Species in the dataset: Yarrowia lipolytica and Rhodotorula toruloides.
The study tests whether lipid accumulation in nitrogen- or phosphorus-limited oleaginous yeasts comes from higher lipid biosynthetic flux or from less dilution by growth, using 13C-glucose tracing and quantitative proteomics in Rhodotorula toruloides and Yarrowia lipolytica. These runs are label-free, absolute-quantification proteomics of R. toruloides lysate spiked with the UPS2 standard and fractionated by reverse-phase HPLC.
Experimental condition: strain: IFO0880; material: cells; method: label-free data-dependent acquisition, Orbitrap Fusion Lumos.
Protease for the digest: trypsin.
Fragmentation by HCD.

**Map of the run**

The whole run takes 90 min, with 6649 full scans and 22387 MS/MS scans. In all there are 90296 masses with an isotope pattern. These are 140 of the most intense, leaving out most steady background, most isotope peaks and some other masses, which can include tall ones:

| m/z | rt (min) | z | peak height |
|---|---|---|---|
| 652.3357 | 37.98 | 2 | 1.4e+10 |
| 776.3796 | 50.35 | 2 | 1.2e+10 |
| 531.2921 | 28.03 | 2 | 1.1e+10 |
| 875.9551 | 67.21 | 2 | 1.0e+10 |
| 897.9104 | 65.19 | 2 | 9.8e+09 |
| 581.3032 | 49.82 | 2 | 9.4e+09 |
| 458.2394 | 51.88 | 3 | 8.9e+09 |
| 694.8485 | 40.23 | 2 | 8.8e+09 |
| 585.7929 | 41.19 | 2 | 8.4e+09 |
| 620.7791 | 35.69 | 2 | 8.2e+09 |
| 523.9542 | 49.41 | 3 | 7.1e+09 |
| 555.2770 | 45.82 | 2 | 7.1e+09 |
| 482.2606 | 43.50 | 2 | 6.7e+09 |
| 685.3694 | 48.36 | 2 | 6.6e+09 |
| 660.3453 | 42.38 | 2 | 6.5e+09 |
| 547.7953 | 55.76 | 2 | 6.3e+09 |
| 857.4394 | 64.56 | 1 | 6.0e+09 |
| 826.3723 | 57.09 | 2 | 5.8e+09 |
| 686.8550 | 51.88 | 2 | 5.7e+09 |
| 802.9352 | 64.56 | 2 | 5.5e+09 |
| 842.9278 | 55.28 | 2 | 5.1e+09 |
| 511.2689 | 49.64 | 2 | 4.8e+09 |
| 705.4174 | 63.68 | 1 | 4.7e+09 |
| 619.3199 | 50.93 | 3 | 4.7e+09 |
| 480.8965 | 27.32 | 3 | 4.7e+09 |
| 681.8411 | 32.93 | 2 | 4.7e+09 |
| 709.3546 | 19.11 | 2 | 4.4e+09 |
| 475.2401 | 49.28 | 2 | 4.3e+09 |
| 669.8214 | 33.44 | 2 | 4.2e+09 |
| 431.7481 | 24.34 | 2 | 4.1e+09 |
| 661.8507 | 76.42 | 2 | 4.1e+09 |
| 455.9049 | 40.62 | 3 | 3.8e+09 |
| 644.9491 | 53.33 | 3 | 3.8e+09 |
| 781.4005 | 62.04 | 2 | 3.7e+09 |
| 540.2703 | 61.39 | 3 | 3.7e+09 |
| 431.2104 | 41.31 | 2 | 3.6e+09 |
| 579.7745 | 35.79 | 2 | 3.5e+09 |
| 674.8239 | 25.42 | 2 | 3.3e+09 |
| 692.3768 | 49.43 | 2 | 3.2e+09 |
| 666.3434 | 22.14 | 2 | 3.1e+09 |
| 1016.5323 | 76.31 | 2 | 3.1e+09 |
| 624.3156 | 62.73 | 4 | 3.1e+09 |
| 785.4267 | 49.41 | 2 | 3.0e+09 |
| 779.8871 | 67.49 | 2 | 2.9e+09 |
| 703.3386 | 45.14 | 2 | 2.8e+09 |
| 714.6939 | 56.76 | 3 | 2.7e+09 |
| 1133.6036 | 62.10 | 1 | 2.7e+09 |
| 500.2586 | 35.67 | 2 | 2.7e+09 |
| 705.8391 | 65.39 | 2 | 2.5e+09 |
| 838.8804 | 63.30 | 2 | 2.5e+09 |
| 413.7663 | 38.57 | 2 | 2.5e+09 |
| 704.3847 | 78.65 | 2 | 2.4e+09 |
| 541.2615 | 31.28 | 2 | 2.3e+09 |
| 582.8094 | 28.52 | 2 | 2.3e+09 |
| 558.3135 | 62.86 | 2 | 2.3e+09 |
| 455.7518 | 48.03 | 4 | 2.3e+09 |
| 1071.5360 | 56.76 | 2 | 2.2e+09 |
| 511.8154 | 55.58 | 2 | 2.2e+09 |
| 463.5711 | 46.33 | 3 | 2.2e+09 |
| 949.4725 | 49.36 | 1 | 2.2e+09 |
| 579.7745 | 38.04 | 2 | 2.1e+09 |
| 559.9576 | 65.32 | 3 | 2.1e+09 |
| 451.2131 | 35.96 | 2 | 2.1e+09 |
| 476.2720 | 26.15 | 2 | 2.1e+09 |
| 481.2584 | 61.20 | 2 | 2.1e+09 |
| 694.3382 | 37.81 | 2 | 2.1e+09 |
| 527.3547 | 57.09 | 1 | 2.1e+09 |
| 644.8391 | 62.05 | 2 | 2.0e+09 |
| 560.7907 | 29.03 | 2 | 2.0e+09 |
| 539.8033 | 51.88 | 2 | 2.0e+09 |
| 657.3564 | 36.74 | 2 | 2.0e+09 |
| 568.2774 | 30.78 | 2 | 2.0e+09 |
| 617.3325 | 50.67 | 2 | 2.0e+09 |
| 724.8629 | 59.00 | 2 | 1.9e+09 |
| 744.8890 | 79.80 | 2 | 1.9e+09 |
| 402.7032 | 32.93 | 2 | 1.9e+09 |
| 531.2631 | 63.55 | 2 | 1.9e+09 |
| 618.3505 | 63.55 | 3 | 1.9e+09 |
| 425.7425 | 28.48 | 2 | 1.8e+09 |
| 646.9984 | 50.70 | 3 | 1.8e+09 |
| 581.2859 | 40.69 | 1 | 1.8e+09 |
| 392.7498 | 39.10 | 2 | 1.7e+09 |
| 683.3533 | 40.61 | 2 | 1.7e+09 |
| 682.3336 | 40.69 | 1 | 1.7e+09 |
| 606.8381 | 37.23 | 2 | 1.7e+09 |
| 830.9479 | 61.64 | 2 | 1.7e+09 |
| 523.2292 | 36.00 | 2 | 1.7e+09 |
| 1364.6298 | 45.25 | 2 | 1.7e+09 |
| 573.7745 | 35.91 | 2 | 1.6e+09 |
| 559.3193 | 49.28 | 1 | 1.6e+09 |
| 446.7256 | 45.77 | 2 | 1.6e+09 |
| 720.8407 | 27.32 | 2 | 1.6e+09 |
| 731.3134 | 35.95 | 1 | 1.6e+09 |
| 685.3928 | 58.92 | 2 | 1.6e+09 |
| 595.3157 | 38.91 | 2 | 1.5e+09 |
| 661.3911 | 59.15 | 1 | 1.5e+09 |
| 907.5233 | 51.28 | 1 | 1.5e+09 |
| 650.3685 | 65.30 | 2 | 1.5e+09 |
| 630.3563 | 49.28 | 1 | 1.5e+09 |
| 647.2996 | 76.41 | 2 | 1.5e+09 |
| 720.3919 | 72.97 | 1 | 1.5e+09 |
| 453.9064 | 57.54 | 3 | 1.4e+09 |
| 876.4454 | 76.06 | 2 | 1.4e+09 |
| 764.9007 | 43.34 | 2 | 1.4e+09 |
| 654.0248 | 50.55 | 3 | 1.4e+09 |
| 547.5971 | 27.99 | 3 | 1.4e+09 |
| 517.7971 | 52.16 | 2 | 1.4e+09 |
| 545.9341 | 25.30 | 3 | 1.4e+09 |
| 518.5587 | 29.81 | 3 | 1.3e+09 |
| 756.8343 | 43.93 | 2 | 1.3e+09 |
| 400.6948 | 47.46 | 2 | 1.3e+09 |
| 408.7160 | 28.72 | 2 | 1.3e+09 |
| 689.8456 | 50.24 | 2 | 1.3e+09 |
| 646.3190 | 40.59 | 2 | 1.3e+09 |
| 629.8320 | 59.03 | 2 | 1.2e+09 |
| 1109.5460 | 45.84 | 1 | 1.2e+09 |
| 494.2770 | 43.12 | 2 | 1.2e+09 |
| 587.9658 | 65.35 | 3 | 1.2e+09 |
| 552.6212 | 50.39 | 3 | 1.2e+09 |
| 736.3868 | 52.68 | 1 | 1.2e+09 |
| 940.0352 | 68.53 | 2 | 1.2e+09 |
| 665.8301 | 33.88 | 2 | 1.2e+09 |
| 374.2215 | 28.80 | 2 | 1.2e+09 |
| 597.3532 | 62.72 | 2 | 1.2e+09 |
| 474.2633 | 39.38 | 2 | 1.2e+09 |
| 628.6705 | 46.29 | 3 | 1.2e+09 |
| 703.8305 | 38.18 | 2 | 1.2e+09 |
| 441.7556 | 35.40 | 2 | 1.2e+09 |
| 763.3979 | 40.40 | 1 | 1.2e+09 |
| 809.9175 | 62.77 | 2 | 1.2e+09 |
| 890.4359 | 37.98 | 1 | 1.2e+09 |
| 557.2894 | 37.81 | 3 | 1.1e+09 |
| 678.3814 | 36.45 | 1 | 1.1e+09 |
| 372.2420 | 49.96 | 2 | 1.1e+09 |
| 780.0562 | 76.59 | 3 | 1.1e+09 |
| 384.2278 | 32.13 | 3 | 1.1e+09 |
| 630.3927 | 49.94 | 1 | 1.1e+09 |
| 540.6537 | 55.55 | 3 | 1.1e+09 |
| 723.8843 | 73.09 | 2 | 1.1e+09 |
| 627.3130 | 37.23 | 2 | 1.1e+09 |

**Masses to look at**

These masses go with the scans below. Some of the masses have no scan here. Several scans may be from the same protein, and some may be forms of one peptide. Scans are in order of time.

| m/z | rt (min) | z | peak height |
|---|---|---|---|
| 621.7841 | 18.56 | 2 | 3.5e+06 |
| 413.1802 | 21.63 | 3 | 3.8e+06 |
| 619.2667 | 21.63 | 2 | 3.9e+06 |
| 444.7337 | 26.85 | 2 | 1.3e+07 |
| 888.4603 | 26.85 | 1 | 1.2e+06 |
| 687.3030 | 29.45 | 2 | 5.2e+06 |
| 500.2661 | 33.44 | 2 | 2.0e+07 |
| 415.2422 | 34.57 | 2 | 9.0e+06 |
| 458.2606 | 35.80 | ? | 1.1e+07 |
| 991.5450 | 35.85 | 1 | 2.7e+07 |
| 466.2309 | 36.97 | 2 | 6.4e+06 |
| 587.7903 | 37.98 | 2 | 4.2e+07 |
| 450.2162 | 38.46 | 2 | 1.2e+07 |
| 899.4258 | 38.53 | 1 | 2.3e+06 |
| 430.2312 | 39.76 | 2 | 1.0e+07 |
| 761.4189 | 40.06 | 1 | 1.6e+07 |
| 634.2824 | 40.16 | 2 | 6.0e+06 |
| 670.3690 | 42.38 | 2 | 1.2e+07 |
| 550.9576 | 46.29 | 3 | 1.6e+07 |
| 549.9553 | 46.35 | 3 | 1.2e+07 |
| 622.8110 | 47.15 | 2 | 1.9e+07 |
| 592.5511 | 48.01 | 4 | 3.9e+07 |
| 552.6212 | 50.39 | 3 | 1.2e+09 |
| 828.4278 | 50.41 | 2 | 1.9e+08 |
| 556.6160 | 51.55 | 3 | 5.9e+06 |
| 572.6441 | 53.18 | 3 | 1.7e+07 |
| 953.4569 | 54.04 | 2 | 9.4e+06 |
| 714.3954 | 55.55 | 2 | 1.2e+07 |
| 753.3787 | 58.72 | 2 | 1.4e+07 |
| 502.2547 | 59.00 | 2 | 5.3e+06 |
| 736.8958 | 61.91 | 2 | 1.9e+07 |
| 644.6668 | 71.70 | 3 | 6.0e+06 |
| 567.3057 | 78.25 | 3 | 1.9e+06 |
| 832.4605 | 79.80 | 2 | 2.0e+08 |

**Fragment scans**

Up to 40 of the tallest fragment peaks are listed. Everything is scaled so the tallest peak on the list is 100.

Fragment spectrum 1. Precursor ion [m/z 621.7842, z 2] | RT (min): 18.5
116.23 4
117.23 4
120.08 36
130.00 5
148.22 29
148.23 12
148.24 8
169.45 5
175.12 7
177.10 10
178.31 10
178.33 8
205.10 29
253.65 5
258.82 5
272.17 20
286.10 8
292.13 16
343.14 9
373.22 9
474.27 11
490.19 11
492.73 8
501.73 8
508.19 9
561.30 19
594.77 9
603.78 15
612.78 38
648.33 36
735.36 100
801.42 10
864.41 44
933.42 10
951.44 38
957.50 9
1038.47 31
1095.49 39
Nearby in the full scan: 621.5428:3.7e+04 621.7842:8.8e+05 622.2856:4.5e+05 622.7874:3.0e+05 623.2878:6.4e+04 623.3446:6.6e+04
Labelled peaks: 175.12 is y1 +R, 272.17 is y2 +P, 373.22 is y3 +T, 474.27 is y4 +T, 561.30 is y5 +S, 648.33 is y6 +S, 735.36 is y7 +S, 864.41 is y8 +E, 951.44 is y9 +S, 1038.47 is y10 +S, 1095.49 is y11 +G, 205.10 is b2 +FG, 292.13 is b3 +S, 933.42 is y9-H2O, 490.19 is b5-H2O, 177.10 is a2, 612.78 is precursor-H2O(2+), 120.08 is imm(F)
Suggested sequence: FGSSESSSTTPR
Reliability: high, 99%
Protein: TNase-like domain-containing protein (AAT19DRAFT_10621, A0A2S9ZZB8)

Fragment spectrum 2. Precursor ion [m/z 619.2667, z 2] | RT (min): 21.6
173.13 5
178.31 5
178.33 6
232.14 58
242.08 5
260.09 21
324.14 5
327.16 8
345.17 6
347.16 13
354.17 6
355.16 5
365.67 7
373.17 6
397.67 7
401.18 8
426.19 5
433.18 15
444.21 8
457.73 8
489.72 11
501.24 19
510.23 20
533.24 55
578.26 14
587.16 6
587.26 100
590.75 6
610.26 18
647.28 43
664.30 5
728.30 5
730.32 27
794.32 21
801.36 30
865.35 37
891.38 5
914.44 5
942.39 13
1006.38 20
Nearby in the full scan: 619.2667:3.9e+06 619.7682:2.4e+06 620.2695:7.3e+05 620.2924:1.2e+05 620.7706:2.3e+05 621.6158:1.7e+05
Labelled peaks: 232.14 is y2 +GR, 347.16 is y3 +D, 510.23 is y4 +Y, 647.28 is y5 +H, 324.14 is y5(2+), 794.32 is y6 +M[+15.9949], 397.67 is y6(2+), 865.35 is y7 +A, 433.18 is y7(2+), 489.72 is y8(2+) +L, 533.24 is y9(2+) +S, 590.75 is y10(2+) +D, 260.09 is b3 +GDS, 373.17 is b4 +L, 444.21 is b5 +A, 728.30 is b7 +M[+15.9949]H, 1006.38 is b9 +YD, 730.32 is y6-CH4SO, 365.67 is y6-CH4SO(2+), 801.36 is y7-CH4SO, 914.44 is y8-CH4SO, 457.73 is y8-CH4SO(2+), 501.24 is y9-CH4SO(2+), 242.08 is b3-H2O, 355.16 is b4-H2O, 426.19 is b5-H2O, 664.30 is b7-CH4SO, 942.39 is b9-CH4SO, 345.17 is a4, 587.26 is precursor-CH4SO(2+), 610.26 is precursor-H2O(2+)
Suggested sequence: GDSLAM[+15.9949]HYDGR
Reliability: high, 99%
Protein: peptidylprolyl isomerase (FGENESH: predicted gene_8.368, A0A0K3CJ25)

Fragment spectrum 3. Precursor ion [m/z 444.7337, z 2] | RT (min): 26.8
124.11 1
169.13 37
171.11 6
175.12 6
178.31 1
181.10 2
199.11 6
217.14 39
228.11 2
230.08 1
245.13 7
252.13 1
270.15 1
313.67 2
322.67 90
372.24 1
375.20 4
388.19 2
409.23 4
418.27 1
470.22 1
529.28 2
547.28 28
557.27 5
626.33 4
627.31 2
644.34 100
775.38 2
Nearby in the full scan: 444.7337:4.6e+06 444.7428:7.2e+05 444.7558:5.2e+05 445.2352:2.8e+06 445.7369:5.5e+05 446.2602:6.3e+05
Labelled peaks: 175.12 is y1 +R, 375.20 is y3 +AE, 547.28 is y5 +TA, 644.34 is y6 +P, 322.67 is y6(2+), 775.38 is y7 +M, 388.19 is y7(2+), 245.13 is b2 +LM, 529.28 is y5-H2O, 626.33 is y6-H2O, 627.31 is y6-NH3, 313.67 is y6-H2O(2+), 217.14 is a2, 171.11 is internal PT-CO, 181.10 is internal PT-H2O, 199.11 is internal PT, 252.13 is internal PTA-H2O, 270.15 is internal PTA, 470.22 is internal PTAAE
Suggested sequence: LMPTAAER
Reliability: high, 99%
Protein: BY PROTMAP: gi|342321633|gb|EGU13566.1| Nitrilase/cyanide hydratase and apolipoprotein N-acyltransferase [Rhodotorula glutinis ATCC 204091] (FGENESH: predicted gene_8.37, A0A0K3CMD6)

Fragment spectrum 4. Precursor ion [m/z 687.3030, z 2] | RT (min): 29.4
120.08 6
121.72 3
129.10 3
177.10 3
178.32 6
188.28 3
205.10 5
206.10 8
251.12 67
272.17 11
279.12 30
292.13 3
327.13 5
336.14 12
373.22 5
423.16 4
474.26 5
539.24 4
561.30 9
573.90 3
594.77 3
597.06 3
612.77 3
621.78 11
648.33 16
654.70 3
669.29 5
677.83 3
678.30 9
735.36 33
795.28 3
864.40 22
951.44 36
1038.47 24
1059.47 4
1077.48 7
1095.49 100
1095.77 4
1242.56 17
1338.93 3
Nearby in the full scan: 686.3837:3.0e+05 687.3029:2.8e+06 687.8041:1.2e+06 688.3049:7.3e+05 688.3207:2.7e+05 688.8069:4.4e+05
Against scan 1, the neutral mass is about 131.04 Da heavier. Shared peaks include that scan's y4, y5, y6, y7, y8, y9, y10 and y11. Shifted by that mass: scan 1's b2 to 336.14 (b3 here), b3 to 423.16 (b4 here).
Labelled peaks: 272.17 is y2 +PR, 373.22 is y3 +T, 474.26 is y4 +T, 561.30 is y5 +S, 648.33 is y6 +S, 735.36 is y7 +S, 864.40 is y8 +E, 951.44 is y9 +S, 1038.47 is y10 +S, 1095.49 is y11 +G, 1242.56 is y12 +F, 621.78 is y12(2+), 279.12 is b2 +MF, 336.14 is b3 +G, 423.16 is b4 +S, 1077.48 is y11-H2O, 539.24 is y11-H2O(2+), 612.77 is y12-H2O(2+), 251.12 is a2, 678.30 is precursor-H2O(2+), 177.10 is internal FG-CO, 205.10 is internal FG, 292.13 is internal FGS, 120.08 is imm(F)
Suggested sequence: MFGSSESSSTTPR
Reliability: high, 99%
Protein: TNase-like domain-containing protein (AAT19DRAFT_10621, A0A2S9ZZB8)

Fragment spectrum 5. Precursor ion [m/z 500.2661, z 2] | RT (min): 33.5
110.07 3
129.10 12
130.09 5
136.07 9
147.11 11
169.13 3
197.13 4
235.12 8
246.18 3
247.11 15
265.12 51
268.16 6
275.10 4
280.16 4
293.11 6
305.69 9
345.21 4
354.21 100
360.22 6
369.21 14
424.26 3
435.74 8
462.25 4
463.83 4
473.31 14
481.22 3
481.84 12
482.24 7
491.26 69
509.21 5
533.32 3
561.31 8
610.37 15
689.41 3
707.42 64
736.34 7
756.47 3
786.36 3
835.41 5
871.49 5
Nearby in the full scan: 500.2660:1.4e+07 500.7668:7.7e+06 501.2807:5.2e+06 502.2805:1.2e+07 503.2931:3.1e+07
Labelled peaks: 147.11 is y1 +K, 246.18 is y2 +V, 360.22 is y3 +N, 473.31 is y4 +L, 610.37 is y5 +H, 305.69 is y5(2+), 707.42 is y6 +P, 354.21 is y6(2+), 435.74 is y7(2+) +Y, 293.11 is b2 +EY, 129.10 is y1-H2O, 130.09 is y1-NH3, 275.10 is b2-H2O, 509.21 is b4-H2O, 736.34 is b6-H2O, 835.41 is b7-H2O, 265.12 is a2, 491.26 is precursor-H2O(2+), 235.12 is internal PH, 462.25 is internal PHLN, 561.31 is internal PHLNV, 110.07 is imm(H), 136.07 is imm(Y)
Suggested sequence: EYPHLNVK
Reliability: high, 99%
Protein: Nucleotide-diphospho-sugar transferase (AAT19DRAFT_11001, A0A2S9ZYM5)

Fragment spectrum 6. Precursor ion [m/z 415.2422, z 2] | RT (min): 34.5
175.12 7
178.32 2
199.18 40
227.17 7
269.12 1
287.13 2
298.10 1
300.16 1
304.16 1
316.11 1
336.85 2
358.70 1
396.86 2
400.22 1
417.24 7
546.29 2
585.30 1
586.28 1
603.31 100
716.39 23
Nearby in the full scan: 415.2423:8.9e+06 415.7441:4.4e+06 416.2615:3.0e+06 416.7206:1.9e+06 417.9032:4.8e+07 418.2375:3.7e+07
Labelled peaks: 175.12 is y1 +R, 304.16 is y2 +E, 417.24 is y3 +I, 546.29 is y4 +E, 603.31 is y5 +G, 716.39 is y6 +I, 358.70 is y6(2+), 227.17 is b2 +II, 287.13 is y2-NH3, 400.22 is y3-NH3, 585.30 is y5-H2O, 586.28 is y5-NH3, 199.18 is a2, 300.16 is internal IGE
Suggested sequence: IIGEIER
Reliability: fairly high, 95%
Protein: Phytoene desaturase (RHTO0S_01e14950g, A0A061ALC1)

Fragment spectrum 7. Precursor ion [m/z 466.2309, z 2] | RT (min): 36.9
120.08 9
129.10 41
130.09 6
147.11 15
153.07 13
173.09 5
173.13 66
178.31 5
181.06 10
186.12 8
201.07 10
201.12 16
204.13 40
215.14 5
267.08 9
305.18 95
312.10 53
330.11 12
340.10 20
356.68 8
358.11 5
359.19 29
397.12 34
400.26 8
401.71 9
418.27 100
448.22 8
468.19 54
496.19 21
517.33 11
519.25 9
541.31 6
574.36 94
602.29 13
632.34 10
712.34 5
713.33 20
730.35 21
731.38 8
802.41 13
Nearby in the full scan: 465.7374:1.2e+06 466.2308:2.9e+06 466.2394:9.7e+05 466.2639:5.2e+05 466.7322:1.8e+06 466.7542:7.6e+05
Labelled peaks: 147.11 is y1 +K, 204.13 is y2 +G, 305.18 is y3 +T, 418.27 is y4 +I, 517.33 is y5 +V, 574.36 is y6 +G, 802.41 is y7 +C[+125.0477], 401.71 is y7(2+), 358.11 is b2 +EC[+125.0477], 129.10 is y1-H2O, 130.09 is y1-NH3, 186.12 is y2-H2O, 400.26 is y4-H2O, 201.12 is y4-NH3(2+), 340.10 is b2-H2O, 397.12 is b3-H2O, 496.19 is b4-H2O, 330.11 is a2, 215.14 is internal IT
Suggested sequence: EC[+125.0477]GVITGK
Reliability: high, 99%
Protein: BY PROTMAP: gi|472583530|gb|EMS21163.1| translation Initiation factor eIF-4e-like domain protein [Rhodosporidium toruloides NP11] (FGENESH: predicted gene_1.268, A0A0K3C6Y2)

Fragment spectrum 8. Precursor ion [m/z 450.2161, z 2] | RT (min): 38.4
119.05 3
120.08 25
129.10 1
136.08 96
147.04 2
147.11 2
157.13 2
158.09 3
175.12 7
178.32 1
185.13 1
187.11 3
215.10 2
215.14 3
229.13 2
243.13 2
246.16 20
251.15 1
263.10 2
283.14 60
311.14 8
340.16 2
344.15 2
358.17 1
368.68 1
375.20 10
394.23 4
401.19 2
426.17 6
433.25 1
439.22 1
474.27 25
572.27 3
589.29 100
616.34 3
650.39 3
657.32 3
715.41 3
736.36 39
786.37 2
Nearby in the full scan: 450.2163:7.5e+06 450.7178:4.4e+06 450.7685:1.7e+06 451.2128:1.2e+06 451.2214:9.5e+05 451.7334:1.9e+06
Labelled peaks: 175.12 is y1 +R, 246.16 is y2 +A, 375.20 is y3 +E, 474.27 is y4 +V, 589.29 is y5 +D, 736.36 is y6 +F, 368.68 is y6(2+), 311.14 is b2 +YF, 426.17 is b3 +D, 158.09 is y1-NH3, 229.13 is y2-NH3, 358.17 is y3-NH3, 572.27 is y5-NH3, 283.14 is a2, 187.11 is internal DV-CO, 215.10 is internal DV, 263.10 is internal FD, 344.15 is internal DVE, 120.08 is imm(F), 136.08 is imm(Y)
Suggested sequence: YFDVEAR
Reliability: high, 99%
Protein: Glutamate decarboxylase (AAT19DRAFT_9435, A0A2T0A260)

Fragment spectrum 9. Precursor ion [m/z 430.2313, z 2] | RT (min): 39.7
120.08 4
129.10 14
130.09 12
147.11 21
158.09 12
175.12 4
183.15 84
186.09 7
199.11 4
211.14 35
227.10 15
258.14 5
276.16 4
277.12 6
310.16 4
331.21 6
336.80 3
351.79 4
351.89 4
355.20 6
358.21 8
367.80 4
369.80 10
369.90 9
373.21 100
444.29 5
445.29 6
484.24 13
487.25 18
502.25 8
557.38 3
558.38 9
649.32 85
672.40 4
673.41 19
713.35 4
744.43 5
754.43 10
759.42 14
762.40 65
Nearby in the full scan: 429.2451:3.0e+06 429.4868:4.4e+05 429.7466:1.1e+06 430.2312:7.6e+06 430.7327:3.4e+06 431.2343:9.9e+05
Labelled peaks: 147.11 is y1 +K, 276.16 is y2 +E, 373.21 is y3 +P, 502.25 is y4 +E, 649.32 is y5 +F, 762.40 is y6 +L, 211.14 is b2 +PL, 358.21 is b3 +F, 487.25 is b4 +E, 713.35 is b6 +PE, 129.10 is y1-H2O, 130.09 is y1-NH3, 258.14 is y2-H2O, 355.20 is y3-H2O, 484.24 is y4-H2O, 183.15 is a2, 199.11 is internal EP-CO, 227.10 is internal EP, 277.12 is internal FE, 120.08 is imm(F)
Suggested sequence: PLFEPEK
Reliability: high, 99%
Protein: Aminoimidazole ribonucleotide synthetase (FGENESH: predicted gene_5.449, A0A0K3CDP7)

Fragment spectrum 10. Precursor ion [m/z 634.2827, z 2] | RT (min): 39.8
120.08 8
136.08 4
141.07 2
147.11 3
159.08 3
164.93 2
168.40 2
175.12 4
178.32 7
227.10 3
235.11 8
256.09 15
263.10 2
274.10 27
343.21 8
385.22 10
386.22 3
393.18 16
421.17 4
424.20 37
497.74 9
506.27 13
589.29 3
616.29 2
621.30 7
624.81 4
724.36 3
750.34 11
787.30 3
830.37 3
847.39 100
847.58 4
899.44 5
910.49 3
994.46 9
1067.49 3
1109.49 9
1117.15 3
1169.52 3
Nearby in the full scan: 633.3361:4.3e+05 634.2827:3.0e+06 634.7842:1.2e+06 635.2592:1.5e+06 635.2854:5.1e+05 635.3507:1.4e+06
Labelled peaks: 175.12 is y1 +R, 343.21 is y3 +PA, 506.27 is y4 +Y, 621.30 is y5 +D, 750.34 is y6 +E, 847.39 is y7 +P, 424.20 is y7(2+), 994.46 is y8 +F, 497.74 is y8(2+), 1109.49 is y9 +D, 159.08 is b2 +AS, 274.10 is b3 +D, 421.17 is b4 +F, 830.37 is y7-NH3, 141.07 is b2-H2O, 256.09 is b3-H2O, 393.18 is a4, 227.10 is internal PE, 235.11 is internal DF-CO, 263.10 is internal DF, 120.08 is imm(F), 136.08 is imm(Y)
Suggested sequence: ASDFPEDYPAR
Reliability: high, 99%
Protein: BY PROTMAP: gi|342321633|gb|EGU13566.1| Nitrilase/cyanide hydratase and apolipoprotein N-acyltransferase [Rhodotorula glutinis ATCC 204091] (FGENESH: predicted gene_8.37, A0A0K3CMD6)

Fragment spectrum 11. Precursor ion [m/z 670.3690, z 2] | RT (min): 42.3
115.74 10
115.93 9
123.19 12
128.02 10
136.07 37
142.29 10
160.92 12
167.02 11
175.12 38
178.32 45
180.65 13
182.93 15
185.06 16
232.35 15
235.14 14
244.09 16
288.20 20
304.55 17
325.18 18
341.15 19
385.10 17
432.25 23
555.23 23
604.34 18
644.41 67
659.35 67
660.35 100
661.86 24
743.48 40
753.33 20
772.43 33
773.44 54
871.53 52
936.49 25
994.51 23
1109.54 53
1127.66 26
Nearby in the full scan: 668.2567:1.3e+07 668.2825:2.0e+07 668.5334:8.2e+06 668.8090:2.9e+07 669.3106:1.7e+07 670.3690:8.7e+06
Labelled peaks: none made
Suggested sequence: none found

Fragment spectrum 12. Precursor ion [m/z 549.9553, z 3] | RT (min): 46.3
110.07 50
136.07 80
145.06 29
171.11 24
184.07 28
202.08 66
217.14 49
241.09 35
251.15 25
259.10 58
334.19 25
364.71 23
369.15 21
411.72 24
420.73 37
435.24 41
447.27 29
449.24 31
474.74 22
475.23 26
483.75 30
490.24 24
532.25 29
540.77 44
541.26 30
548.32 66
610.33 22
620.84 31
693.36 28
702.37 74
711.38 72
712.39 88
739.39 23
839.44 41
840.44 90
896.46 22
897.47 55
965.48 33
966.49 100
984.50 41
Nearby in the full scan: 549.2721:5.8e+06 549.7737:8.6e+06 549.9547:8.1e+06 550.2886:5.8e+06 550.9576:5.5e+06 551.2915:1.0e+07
Labelled peaks: 620.84 is y11(2+), 702.37 is y12(2+) +Y, 693.36 is y12-H2O(2+), 217.14 is a2, 110.07 is imm(H), 136.07 is imm(Y)
Suggested sequence: MIYTSGIIHDVDRK
Reliability: low, 60%
Protein: sphingolipid C(9)-methyltransferase (FGENESH: predicted gene_12.116, A0A0K3CNN6), if the peptide is right

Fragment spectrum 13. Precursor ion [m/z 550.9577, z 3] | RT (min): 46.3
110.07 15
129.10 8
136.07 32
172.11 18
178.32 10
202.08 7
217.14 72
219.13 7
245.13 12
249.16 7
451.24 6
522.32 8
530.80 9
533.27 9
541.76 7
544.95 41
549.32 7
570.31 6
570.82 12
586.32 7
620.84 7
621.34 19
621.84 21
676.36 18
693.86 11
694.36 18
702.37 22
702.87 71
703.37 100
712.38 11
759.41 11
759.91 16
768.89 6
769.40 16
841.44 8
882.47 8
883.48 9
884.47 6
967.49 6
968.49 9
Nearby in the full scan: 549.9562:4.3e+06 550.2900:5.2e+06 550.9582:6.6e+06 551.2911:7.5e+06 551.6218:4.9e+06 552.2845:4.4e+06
Labelled peaks: 769.40 is y6, 882.47 is y7 +I, 570.31 is y10(2+) +SGI, 620.84 is y11(2+) +T, 702.37 is y12(2+) +Y, 245.13 is b2 +MI, 129.10 is y1-H2O, 217.14 is a2, 110.07 is imm(H), 136.07 is imm(Y), 570.82 is y10(2+)+i, 621.34 is y11(2+)+i, 621.84 is y11(2+)+2i, 702.87 is y12(2+)+i, 703.37 is y12(2+)+2i, 883.48 is y7+i
Suggested sequence: MIYTSGIIHDVDRK as its M+3 isotope
Reliability: fairly high, 85%
Protein: sphingolipid C(9)-methyltransferase (FGENESH: predicted gene_12.116, A0A0K3CNN6)

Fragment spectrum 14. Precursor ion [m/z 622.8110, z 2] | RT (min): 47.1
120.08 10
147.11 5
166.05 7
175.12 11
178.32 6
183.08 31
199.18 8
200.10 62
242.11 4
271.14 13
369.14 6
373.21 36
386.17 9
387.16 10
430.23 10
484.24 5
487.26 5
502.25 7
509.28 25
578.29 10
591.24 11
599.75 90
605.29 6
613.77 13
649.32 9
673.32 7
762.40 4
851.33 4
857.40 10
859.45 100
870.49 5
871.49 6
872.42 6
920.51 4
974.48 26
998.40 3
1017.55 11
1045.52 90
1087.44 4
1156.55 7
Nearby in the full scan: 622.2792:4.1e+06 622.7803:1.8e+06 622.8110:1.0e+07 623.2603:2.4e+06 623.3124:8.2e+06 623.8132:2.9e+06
Relative to scan 9, the neutral mass is about 385.16 Da heavier. The peaks in common include that scan's y1, y3, y4, y5 and y6. Shifted by that mass: that scan's b4 to 872.42 (b8 here).
Labelled peaks: 147.11 is y1 +K, 373.21 is y3 +PE, 502.25 is y4 +E, 649.32 is y5 +F, 762.40 is y6 +L, 859.45 is y7 +P, 430.23 is y7(2+), 974.48 is y8 +D, 1045.52 is y9 +A, 200.10 is b2 +AQ, 271.14 is b3 +A, 386.17 is b4 +D, 872.42 is b8, 484.24 is y4-H2O, 1156.55 is y10-NH3, 183.08 is b2-NH3, 369.14 is b4-NH3, 578.29 is b6-H2O, 487.26 is internal PLFE, 120.08 is imm(F)
Suggested sequence: AQADPLFEPEK
Reliability: high, 99%
Protein: Aminoimidazole ribonucleotide synthetase (FGENESH: predicted gene_5.449, A0A0K3CDP7)

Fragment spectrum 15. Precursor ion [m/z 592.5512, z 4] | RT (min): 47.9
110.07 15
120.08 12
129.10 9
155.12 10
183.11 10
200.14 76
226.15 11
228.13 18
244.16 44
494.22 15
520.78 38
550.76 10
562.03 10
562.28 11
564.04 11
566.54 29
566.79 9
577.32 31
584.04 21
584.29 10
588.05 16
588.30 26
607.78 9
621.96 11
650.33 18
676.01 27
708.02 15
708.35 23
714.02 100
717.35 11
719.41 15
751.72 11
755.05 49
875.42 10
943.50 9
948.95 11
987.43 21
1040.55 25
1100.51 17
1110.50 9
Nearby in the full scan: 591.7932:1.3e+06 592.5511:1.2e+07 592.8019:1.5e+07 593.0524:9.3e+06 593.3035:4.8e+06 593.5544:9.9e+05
Labelled peaks: 244.16 is y2 +PK, 719.41 is y6, 943.50 is y8 +SH, 1040.55 is y9 +P, 520.78 is y9(2+), 577.32 is y10(2+) +I, 676.01 is y17(3+), 714.02 is y18(3+) +N, 751.72 is y19(3+) +L, 564.04 is y19(4+), 228.13 is b2 +NL, 607.78 is b10(2+), 875.42 is b15(2+), 621.96 is b16(3+) +N, 129.10 is y1-H2O, 226.15 is y2-H2O, 200.14 is a2, 588.05 is precursor-H2O(4+), 588.30 is precursor-NH3(4+), 650.33 is internal PSHTNI, 110.07 is imm(H), 120.08 is imm(F)
Suggested sequence: NLNSYHRVDDIPSHTNIFPK
Reliability: high, 99%
Protein: sphingolipid C(9)-methyltransferase (FGENESH: predicted gene_12.116, A0A0K3CNN6)

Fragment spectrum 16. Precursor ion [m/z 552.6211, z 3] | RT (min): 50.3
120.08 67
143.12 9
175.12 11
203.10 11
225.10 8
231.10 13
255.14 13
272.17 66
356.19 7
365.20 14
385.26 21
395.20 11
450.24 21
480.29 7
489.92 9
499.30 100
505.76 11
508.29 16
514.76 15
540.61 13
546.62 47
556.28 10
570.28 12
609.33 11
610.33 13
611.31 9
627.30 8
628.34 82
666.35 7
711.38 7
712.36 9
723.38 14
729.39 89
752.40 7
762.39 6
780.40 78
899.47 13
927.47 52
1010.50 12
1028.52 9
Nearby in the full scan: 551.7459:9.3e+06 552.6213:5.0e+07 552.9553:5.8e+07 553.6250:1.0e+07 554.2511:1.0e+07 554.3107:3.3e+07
Labelled peaks: 175.12 is y1 +R, 272.17 is y2 +P, 385.26 is y3 +I, 499.30 is y4 +N, 628.34 is y5 +E, 729.39 is y6 +T, 365.20 is y6(2+), 395.20 is b4, 508.29 is b5 +I, 609.33 is b6 +T, 666.35 is b7 +G, 723.38 is b8 +G, 780.40 is b9 +G, 927.47 is b10 +F, 1028.52 is b11 +T, 514.76 is b11(2+), 255.14 is y2-NH3, 610.33 is y5-H2O, 611.31 is y5-NH3, 711.38 is y6-H2O, 712.36 is y6-NH3, 356.19 is y6-H2O(2+), 762.39 is b9-H2O, 1010.50 is b11-H2O, 505.76 is b11-H2O(2+), 570.28 is b12-H2O(2+), 627.30 is b13-H2O(2+), 143.12 is a2, 480.29 is a5, 752.40 is a9, 899.47 is a10, 546.62 is precursor-H2O(3+), 203.10 is internal TE-CO, 225.10 is internal SH, 231.10 is internal TE, 120.08 is imm(F)
Suggested sequence: GLSHITGGGFTENIPR
Reliability: high, 99%
Protein: Aminoimidazole ribonucleotide synthetase (FGENESH: predicted gene_5.449, A0A0K3CDP7)

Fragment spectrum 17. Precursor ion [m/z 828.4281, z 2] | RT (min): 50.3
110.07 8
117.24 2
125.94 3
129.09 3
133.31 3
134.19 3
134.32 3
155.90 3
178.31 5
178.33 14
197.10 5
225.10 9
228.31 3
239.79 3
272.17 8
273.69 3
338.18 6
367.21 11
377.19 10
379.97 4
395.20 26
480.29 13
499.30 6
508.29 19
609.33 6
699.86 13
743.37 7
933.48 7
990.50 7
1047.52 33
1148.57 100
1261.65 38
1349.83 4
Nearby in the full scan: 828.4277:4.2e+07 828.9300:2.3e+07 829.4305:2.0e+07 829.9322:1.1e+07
The same neutral mass as scan 16, in a different charge state and at about the same time. The peaks in common include that scan's b4, b5, b6, y2 and y4.
Labelled peaks: 272.17 is y2 +PR, 499.30 is y4 +NI, 933.48 is y8, 990.50 is y9 +G, 1047.52 is y10 +G, 1148.57 is y11 +T, 1261.65 is y12 +I, 699.86 is y13(2+) +H, 743.37 is y14(2+) +S, 395.20 is b4, 508.29 is b5 +I, 609.33 is b6 +T, 377.19 is b4-H2O, 367.21 is a4, 480.29 is a5, 197.10 is internal SH-CO, 225.10 is internal SH, 338.18 is internal LSH, 110.07 is imm(H)
Suggested sequence: GLSHITGGGFTENIPR
Reliability: high, 99%
Protein: Aminoimidazole ribonucleotide synthetase (FGENESH: predicted gene_5.449, A0A0K3CDP7)

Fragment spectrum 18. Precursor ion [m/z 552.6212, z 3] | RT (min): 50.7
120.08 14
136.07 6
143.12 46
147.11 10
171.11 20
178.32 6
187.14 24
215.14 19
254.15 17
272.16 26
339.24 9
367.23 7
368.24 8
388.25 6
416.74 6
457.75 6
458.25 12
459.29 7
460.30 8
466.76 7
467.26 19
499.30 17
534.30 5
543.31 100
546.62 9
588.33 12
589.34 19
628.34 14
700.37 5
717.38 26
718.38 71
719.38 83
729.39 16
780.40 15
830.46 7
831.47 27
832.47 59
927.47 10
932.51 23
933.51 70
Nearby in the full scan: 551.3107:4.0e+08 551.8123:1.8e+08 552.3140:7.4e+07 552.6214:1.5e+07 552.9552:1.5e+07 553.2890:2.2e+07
The same precursor as scan 16 and at about the same time. Shared peaks include that scan's b9, b10, y4, y5 and y6.
Labelled peaks: 499.30 is y4, 628.34 is y5 +E, 729.39 is y6 +T, 171.11 is b2 +GL, 780.40 is b9, 927.47 is b10 +F, 143.12 is a2, 546.62 is precursor-H2O(3+), 120.08 is imm(F)
Suggested sequence: GLSHITGGGFTENIPR
Reliability: fairly high, 90%
Protein: Aminoimidazole ribonucleotide synthetase (FGENESH: predicted gene_5.449, A0A0K3CDP7)
Likely also present: GLTLEEAGAIK, charge 2, m/z 551.31; its peaks: 147.11 is y1, 272.16 is b3, 388.25 is y4, 459.29 is y5, 588.33 is y6, 717.38 is y7, 830.46 is y8

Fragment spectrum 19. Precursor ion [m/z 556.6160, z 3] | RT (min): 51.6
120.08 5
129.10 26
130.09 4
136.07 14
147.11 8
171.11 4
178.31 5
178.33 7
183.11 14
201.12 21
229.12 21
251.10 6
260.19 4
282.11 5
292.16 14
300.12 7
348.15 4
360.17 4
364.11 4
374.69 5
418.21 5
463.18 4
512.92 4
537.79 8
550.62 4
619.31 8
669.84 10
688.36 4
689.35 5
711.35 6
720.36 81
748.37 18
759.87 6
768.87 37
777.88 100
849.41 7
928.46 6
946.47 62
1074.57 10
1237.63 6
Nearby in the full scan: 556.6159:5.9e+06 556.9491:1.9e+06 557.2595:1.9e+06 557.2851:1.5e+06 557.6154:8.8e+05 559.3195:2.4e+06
Labelled peaks: 147.11 is y1 +K, 260.19 is y2 +I, 748.37 is y5 +PC[+125.0477]Y, 374.69 is y5(2+), 849.41 is y6 +T, 946.47 is y7 +P, 1074.57 is y8 +K, 537.79 is y8(2+), 1237.63 is y9 +Y, 619.31 is y9(2+), 669.84 is y10(2+) +T, 720.36 is y11(2+) +T, 777.88 is y12(2+) +D, 229.12 is b2 +ID, 129.10 is y1-H2O, 130.09 is y1-NH3, 928.46 is y7-H2O, 711.35 is y11-H2O(2+), 768.87 is y12-H2O(2+), 201.12 is a2, 550.62 is precursor-H2O(3+), 292.16 is internal YK, 136.07 is imm(Y)
Suggested sequence: IDTTYKPTPC[+125.0477]YIK
Reliability: high, 99%
Protein: peptidylprolyl isomerase (FGENESH: predicted gene_8.368, A0A0K3CJ25)

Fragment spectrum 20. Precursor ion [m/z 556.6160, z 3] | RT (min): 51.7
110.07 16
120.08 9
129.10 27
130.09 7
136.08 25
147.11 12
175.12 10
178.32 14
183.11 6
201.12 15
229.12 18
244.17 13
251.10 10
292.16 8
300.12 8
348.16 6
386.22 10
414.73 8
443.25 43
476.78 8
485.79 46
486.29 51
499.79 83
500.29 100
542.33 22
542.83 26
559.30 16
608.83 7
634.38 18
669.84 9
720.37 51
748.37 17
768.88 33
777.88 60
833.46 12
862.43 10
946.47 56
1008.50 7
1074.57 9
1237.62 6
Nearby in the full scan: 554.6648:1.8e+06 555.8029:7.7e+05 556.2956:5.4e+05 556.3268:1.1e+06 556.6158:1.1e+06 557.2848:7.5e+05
Same precursor as scan 19 and at about the same time. The peaks in common include that scan's y1, y5, y7, y8, y9, y10(2+), y11(2+) and y12(2+).
Labelled peaks: 147.11 is y1 +K, 748.37 is y5, 946.47 is y7 +PT, 1074.57 is y8 +K, 1237.62 is y9 +Y, 669.84 is y10(2+) +T, 720.37 is y11(2+) +T, 777.88 is y12(2+) +D, 229.12 is b2 +ID, 129.10 is y1-H2O, 130.09 is y1-NH3, 768.88 is y12-H2O(2+), 201.12 is a2, 136.08 is imm(Y)
Suggested sequence: IDTTYKPTPC[+125.0477]YIK
Reliability: high, 99%
Protein: peptidylprolyl isomerase (FGENESH: predicted gene_8.368, A0A0K3CJ25)

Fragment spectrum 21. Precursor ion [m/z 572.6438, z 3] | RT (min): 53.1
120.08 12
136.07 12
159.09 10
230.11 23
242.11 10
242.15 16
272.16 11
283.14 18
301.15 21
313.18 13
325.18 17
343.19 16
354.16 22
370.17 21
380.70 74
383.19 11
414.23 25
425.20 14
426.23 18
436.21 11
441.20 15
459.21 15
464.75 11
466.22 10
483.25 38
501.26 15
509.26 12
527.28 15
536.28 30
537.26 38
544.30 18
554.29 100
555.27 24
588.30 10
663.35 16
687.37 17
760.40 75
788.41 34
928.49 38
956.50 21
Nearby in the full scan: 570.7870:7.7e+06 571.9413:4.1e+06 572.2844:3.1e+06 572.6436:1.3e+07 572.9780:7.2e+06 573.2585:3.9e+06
Labelled peaks: 663.35 is y7, 760.40 is y8 +P, 380.70 is y8(2+), 928.49 is y10 +PA, 464.75 is y10(2+), 588.30 is b6, 687.37 is b7 +V, 788.41 is b8 +T, 956.50 is b10 +PA, 527.28 is b11(2+) +P, 283.14 is internal APGG, 120.08 is imm(F)
Suggested sequence: SRGSISVTPAPGGGGLFR
Reliability: fairly high, 90%
Protein: BY PROTMAP: gi|647401223|emb|CDR47307.1| RHTO0S14e02014g1_1 [Rhodosporidium toruloides] (FGENESH: predicted gene_2.583, A0A0K3C9H4)

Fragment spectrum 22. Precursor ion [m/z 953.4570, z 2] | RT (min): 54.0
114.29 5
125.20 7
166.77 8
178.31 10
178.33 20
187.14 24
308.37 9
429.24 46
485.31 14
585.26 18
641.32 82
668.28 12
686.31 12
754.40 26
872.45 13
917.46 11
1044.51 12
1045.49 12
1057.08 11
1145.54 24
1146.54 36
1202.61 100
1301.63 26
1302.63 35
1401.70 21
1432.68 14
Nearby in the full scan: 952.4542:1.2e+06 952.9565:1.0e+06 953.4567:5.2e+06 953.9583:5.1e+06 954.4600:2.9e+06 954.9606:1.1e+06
Labelled peaks: 429.24 is y4, 641.32 is y6 +PD, 754.40 is y7 +I, 917.46 is y8 +Y, 1202.61 is y11 +PST, 1432.68 is y13 +ET, 686.31 is b7-H2O, 187.14 is a2
Suggested sequence: TLGSDETPSTYIPDPNAK
Reliability: fairly high, 90%
Protein: mannose-1-phosphate guanylyltransferase (Rt10032_c13g5028, A0A511KKW9)

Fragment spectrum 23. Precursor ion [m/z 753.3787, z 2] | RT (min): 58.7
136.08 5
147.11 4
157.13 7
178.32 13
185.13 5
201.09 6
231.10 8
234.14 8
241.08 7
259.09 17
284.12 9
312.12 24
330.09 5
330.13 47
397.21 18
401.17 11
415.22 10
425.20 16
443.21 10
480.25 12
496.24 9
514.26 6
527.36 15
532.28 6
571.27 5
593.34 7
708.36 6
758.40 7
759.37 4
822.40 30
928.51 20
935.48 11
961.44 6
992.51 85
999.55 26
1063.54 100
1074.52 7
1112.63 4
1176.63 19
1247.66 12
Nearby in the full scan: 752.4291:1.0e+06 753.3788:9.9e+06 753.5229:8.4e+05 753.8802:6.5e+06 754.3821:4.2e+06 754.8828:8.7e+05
Labelled peaks: 147.11 is y1 +K, 234.14 is y2 +S, 480.25 is y4 +M[+15.9949]V, 593.34 is y5 +I, 708.36 is y6 +D, 822.40 is y7 +N, 935.48 is y8 +L, 992.51 is y9 +G, 1063.54 is y10 +A, 532.28 is y10(2+), 1176.63 is y11 +I, 1247.66 is y12 +A, 259.09 is b2 +EE, 330.13 is b3 +A, 443.21 is b4 +I, 514.26 is b5 +A, 571.27 is b6 +G, 758.40 is y7-CH4SO, 928.51 is y9-CH4SO, 999.55 is y10-CH4SO, 1112.63 is y11-CH4SO, 241.08 is b2-H2O, 312.12 is b3-H2O, 425.20 is b4-H2O, 496.24 is b5-H2O, 231.10 is a2, 415.22 is a4, 157.13 is internal AI-CO, 185.13 is internal AI, 201.09 is internal EA
Suggested sequence: EEAIAGLNDIM[+15.9949]VSK
Reliability: high, 99%
Protein: Aminoimidazole ribonucleotide synthetase (FGENESH: predicted gene_5.449, A0A0K3CDP7)

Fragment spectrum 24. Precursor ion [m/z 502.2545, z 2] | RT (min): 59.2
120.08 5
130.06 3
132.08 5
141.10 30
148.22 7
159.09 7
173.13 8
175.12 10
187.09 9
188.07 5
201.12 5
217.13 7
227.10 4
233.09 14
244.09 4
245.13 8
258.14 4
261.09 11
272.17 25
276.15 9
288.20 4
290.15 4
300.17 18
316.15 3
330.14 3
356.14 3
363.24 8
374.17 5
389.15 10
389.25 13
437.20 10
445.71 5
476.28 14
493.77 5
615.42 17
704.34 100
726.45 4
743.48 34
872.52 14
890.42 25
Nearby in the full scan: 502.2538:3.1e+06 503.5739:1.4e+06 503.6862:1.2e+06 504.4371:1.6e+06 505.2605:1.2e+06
Labelled peaks: 175.12 is y1 +R, 288.20 is y2 +L, 389.25 is y3 +T, 476.28 is y4 +S, 704.34 is y5 +C[+125.0477], 890.42 is y6 +W, 445.71 is y6(2+), 300.17 is b2 +LW, 437.20 is y6-NH3(2+), 272.17 is a2, 159.09 is imm(W)
Suggested sequence: LWC[+125.0477]STLR
Reliability: high, 99%
Protein: BY PROTMAP: gi|472580751|gb|EMS18529.1| myosin regulatory light chain 9 [Rhodosporidium toruloides NP11] gi|647402977|emb|CDR49165.1| RHTO0S23e02058g1_1 [Rhodosporidium toruloides] (FGENESH: predicted gene_1.12, A0A0K3CAH7)
Likely also present: MEQLLTLR, charge 2, m/z 502.28; its peaks: 261.09 is b2, 389.15 is b3, 615.42 is y5, 743.48 is y6, 872.52 is y7

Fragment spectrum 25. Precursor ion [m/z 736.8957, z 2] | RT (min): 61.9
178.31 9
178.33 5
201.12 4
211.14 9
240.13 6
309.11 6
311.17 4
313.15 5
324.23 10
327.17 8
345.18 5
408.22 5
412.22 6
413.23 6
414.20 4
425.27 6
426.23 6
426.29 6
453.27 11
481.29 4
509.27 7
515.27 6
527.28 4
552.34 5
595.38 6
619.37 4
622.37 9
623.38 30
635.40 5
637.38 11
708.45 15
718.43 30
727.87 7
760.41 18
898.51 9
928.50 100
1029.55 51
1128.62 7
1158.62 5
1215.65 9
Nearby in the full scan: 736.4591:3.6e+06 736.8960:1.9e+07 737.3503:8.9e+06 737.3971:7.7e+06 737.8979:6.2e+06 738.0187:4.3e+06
Against scan 21, this peptide measures about 243.13 Da lighter. The peaks in common include that scan's y8 and y10. Shifted by that mass: scan 21's b6 to 345.18 (b4 here).
Labelled peaks: 760.41 is y8, 928.50 is y10 +PA, 1029.55 is y11 +T, 1128.62 is y12 +V, 1215.65 is y13 +S, 345.18 is b4, 240.13 is b3-H2O, 327.17 is b4-H2O, 527.28 is b6-H2O, 201.12 is internal SI
Suggested sequence: GSISVTPAPGGGGLFR
Reliability: fairly high, 90%
Protein: BY PROTMAP: gi|647401223|emb|CDR47307.1| RHTO0S14e02014g1_1 [Rhodosporidium toruloides] (FGENESH: predicted gene_2.583, A0A0K3C9H4)

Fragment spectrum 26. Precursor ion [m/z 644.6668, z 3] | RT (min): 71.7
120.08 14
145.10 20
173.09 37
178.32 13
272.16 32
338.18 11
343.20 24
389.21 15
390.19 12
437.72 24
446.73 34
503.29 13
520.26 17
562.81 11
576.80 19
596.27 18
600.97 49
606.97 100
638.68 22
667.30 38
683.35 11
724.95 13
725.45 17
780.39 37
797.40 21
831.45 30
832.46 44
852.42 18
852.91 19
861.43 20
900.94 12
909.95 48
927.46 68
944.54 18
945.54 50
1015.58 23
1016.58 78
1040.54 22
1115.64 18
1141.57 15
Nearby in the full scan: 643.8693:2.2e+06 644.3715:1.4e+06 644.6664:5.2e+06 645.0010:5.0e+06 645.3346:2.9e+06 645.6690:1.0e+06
Labelled peaks: 338.18 is y2 +YR, 596.27 is y4 +EE, 667.30 is y5 +A, 780.39 is y6 +L, 927.46 is y7 +F, 1040.54 is y8 +I, 683.35 is y11(2+) +SHT, 797.40 is y13(2+) +LD, 861.43 is y14(2+) +Q, 909.95 is y15(2+) +P, 606.97 is y15(3+), 446.73 is b8(2+), 576.80 is b10(2+) +IF, 852.42 is y14-H2O(2+), 852.91 is y14-NH3(2+), 900.94 is y15-H2O(2+), 437.72 is b8-H2O(2+), 120.08 is imm(F)
Suggested sequence: IPQLDSHTIFLAEEYR
Reliability: high, 99%
Protein: Phytoene desaturase (RHTO0S_01e14950g, A0A061ALC1)

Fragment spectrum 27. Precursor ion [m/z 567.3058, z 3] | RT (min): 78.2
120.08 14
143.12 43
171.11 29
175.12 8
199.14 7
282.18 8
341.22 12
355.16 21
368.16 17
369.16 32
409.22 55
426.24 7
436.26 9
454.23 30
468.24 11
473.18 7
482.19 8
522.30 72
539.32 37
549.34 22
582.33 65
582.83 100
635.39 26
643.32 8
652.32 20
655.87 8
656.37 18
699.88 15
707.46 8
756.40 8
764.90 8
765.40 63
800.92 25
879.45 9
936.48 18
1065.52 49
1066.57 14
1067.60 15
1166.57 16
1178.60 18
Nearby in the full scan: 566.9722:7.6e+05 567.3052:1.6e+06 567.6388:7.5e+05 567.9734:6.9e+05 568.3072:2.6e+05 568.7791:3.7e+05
Labelled peaks: 175.12 is y1 +R, 409.22 is y3 +SF, 522.30 is y4 +L, 635.39 is y5 +L, 879.45 is y7 +DE, 1166.57 is y10 +SAE, 652.32 is y11(2+) +H, 765.40 is y13(2+) +LL, 800.92 is y14(2+) +A, 171.11 is b2 +VA, 936.48 is b9, 1065.52 is b10 +E, 1178.60 is b11 +L, 643.32 is y11-H2O(2+), 756.40 is y13-H2O(2+), 143.12 is a2, 120.08 is imm(F)
Suggested sequence: VALLHSAEDELLSFR
Reliability: high, 99%
Protein: Alpha/Beta hydrolase fold (AAT19DRAFT_11711, A0A2S9ZWC8)

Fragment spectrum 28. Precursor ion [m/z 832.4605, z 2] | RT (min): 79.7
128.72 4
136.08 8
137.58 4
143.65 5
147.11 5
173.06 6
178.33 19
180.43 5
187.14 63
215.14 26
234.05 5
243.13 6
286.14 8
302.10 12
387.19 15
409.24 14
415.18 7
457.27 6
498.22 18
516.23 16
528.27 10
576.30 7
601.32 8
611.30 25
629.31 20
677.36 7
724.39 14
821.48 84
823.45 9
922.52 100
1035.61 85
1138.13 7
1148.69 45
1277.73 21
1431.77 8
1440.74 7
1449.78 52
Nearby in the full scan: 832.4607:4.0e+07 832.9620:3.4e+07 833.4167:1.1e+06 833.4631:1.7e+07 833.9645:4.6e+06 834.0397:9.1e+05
Labelled peaks: 147.11 is y1 +K, 409.24 is y3 +YV, 821.48 is y7, 922.52 is y8 +T, 1035.61 is y9 +L, 1148.69 is y10 +L, 1277.73 is y11 +E, 1449.78 is y13 +GD, 215.14 is b2 +TL, 387.19 is b4 +GD, 516.23 is b5 +E, 629.31 is b6 +L, 1431.77 is y13-H2O, 498.22 is b5-H2O, 611.30 is b6-H2O, 724.39 is b7-H2O, 187.14 is a2, 601.32 is a6, 823.45 is precursor-H2O(2+), 173.06 is internal GD, 243.13 is internal EL, 286.14 is internal LGD, 302.10 is internal GDE, 415.18 is internal LGDE, 576.30 is internal PTTLY, 136.08 is imm(Y)
Suggested sequence: TLGDELLTPTTLYVK
Reliability: high, 99%
Protein: Aminoimidazole ribonucleotide synthetase (FGENESH: predicted gene_5.449, A0A0K3CDP7)

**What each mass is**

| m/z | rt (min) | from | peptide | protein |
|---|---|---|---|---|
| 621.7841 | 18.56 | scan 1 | FGSSESSSTTPR | TNase-like domain-containing protein (A0A2S9ZZB8) |
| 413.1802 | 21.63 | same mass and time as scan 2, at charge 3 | GDSLAM[+15.9949]HYDGR | peptidylprolyl isomerase (A0A0K3CJ25) |
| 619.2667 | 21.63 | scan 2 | GDSLAM[+15.9949]HYDGR | peptidylprolyl isomerase (A0A0K3CJ25) |
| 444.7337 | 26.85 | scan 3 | LMPTAAER | BY PROTMAP: gi|342321633|gb|EGU13566.1| Nitrilase/cyanide hydratase and apolipoprotein N-acyltransferase [Rhodotorula glutinis ATCC 204091] (A0A0K3CMD6) |
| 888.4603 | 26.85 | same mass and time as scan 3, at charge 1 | LMPTAAER | BY PROTMAP: gi|342321633|gb|EGU13566.1| Nitrilase/cyanide hydratase and apolipoprotein N-acyltransferase [Rhodotorula glutinis ATCC 204091] (A0A0K3CMD6) |
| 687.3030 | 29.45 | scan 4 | MFGSSESSSTTPR | TNase-like domain-containing protein (A0A2S9ZZB8) |
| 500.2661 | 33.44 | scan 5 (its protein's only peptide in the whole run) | EYPHLNVK | Nucleotide-diphospho-sugar transferase (A0A2S9ZYM5) (rests on one peptide) |
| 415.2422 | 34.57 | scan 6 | IIGEIER | Phytoene desaturase (A0A061ALC1) |
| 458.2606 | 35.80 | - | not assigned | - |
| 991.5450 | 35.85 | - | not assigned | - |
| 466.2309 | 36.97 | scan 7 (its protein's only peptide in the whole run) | EC[+125.0477]GVITGK | BY PROTMAP: gi|472583530|gb|EMS21163.1| translation Initiation factor eIF-4e-like domain protein [Rhodosporidium toruloides NP11] (A0A0K3C6Y2) (rests on one peptide) |
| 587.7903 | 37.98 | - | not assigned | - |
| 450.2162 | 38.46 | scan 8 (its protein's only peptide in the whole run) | YFDVEAR | Glutamate decarboxylase (A0A2T0A260) (rests on one peptide) |
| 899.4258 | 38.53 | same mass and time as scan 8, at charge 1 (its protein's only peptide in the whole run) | YFDVEAR | Glutamate decarboxylase (A0A2T0A260) (rests on one peptide) |
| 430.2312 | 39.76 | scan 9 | PLFEPEK | Aminoimidazole ribonucleotide synthetase (A0A0K3CDP7) |
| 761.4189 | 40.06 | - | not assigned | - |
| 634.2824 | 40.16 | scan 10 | ASDFPEDYPAR | BY PROTMAP: gi|342321633|gb|EGU13566.1| Nitrilase/cyanide hydratase and apolipoprotein N-acyltransferase [Rhodotorula glutinis ATCC 204091] (A0A0K3CMD6) |
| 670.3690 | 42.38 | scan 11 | not assigned | - |
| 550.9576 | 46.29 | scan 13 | MIYTSGIIHDVDRK as its M+3 isotope | sphingolipid C(9)-methyltransferase (A0A0K3CNN6) |
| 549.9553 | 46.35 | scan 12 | MIYTSGIIHDVDRK (uncertain) | sphingolipid C(9)-methyltransferase (A0A0K3CNN6), if the peptide is right |
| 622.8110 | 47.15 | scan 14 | AQADPLFEPEK | Aminoimidazole ribonucleotide synthetase (A0A0K3CDP7) |
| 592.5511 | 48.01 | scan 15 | NLNSYHRVDDIPSHTNIFPK | sphingolipid C(9)-methyltransferase (A0A0K3CNN6) |
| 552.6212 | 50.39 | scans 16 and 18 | GLSHITGGGFTENIPR | Aminoimidazole ribonucleotide synthetase (A0A0K3CDP7) |
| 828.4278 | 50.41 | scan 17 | GLSHITGGGFTENIPR | Aminoimidazole ribonucleotide synthetase (A0A0K3CDP7) |
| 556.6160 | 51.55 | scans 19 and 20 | IDTTYKPTPC[+125.0477]YIK | peptidylprolyl isomerase (A0A0K3CJ25) |
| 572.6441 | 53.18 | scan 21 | SRGSISVTPAPGGGGLFR | BY PROTMAP: gi|647401223|emb|CDR47307.1| RHTO0S14e02014g1_1 [Rhodosporidium toruloides] (A0A0K3C9H4) |
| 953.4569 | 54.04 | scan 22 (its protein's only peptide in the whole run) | TLGSDETPSTYIPDPNAK | mannose-1-phosphate guanylyltransferase (A0A511KKW9) (rests on one peptide) |
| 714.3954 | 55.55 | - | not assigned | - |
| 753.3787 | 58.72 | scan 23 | EEAIAGLNDIM[+15.9949]VSK | Aminoimidazole ribonucleotide synthetase (A0A0K3CDP7) |
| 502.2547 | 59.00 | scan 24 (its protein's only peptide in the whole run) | LWC[+125.0477]STLR | BY PROTMAP: gi|472580751|gb|EMS18529.1| myosin regulatory light chain 9 [Rhodosporidium toruloides NP11] gi|647402977|emb|CDR49165.1| RHTO0S23e02058g1_1 [Rhodosporidium toruloides] (A0A0K3CAH7) (rests on one peptide) |
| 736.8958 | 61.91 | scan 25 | GSISVTPAPGGGGLFR | BY PROTMAP: gi|647401223|emb|CDR47307.1| RHTO0S14e02014g1_1 [Rhodosporidium toruloides] (A0A0K3C9H4) |
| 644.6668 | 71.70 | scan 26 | IPQLDSHTIFLAEEYR | Phytoene desaturase (A0A061ALC1) |
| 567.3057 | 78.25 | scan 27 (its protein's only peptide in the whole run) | VALLHSAEDELLSFR | Alpha/Beta hydrolase fold (A0A2S9ZWC8) (rests on one peptide) |
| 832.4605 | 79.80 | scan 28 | TLGDELLTPTTLYVK | Aminoimidazole ribonucleotide synthetase (A0A0K3CDP7) |

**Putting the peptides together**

- Scans 1 and 4: 2 peptides of TNase-like domain-containing protein (AAT19DRAFT_10621, A0A2S9ZZB8). These scans cover residues 1-13 of its 251 residues.
- Scans 2, 19 and 20: 2 peptides of peptidylprolyl isomerase (FGENESH: predicted gene_8.368, A0A0K3CJ25). These scans cover residues 47-59 and 63-73 of its 159 residues.
- Scans 3 and 10: 2 peptides of BY PROTMAP: gi|342321633|gb|EGU13566.1| Nitrilase/cyanide hydratase and apolipoprotein N-acyltransferase [Rhodotorula glutinis ATCC 204091] (FGENESH: predicted gene_8.37, A0A0K3CMD6). These scans cover residues 153-160 and 257-267 of its 339 residues.
- Scans 6 and 26: 2 peptides of Phytoene desaturase (RHTO0S_01e14950g, A0A061ALC1). These scans cover residues 330-345 and 413-419 of its 555 residues.
- Scans 9, 14, 16, 17, 18, 23 and 28: 5 peptides of Aminoimidazole ribonucleotide synthetase (FGENESH: predicted gene_5.449, A0A0K3CDP7). These scans cover residues 2-12, 174-187, 659-673 and 686-701 of its 796 residues.
- Scans 13 and 15: 2 peptides of sphingolipid C(9)-methyltransferase (FGENESH: predicted gene_12.116, A0A0K3CNN6). These scans cover residues 202-215 and 456-475 of its 484 residues. Scan 12 may belong here too.
- Scans 21 and 25: 2 peptides of BY PROTMAP: gi|647401223|emb|CDR47307.1| RHTO0S14e02014g1_1 [Rhodosporidium toruloides] (FGENESH: predicted gene_2.583, A0A0K3C9H4). These scans cover residues 285-302 of its 383 residues.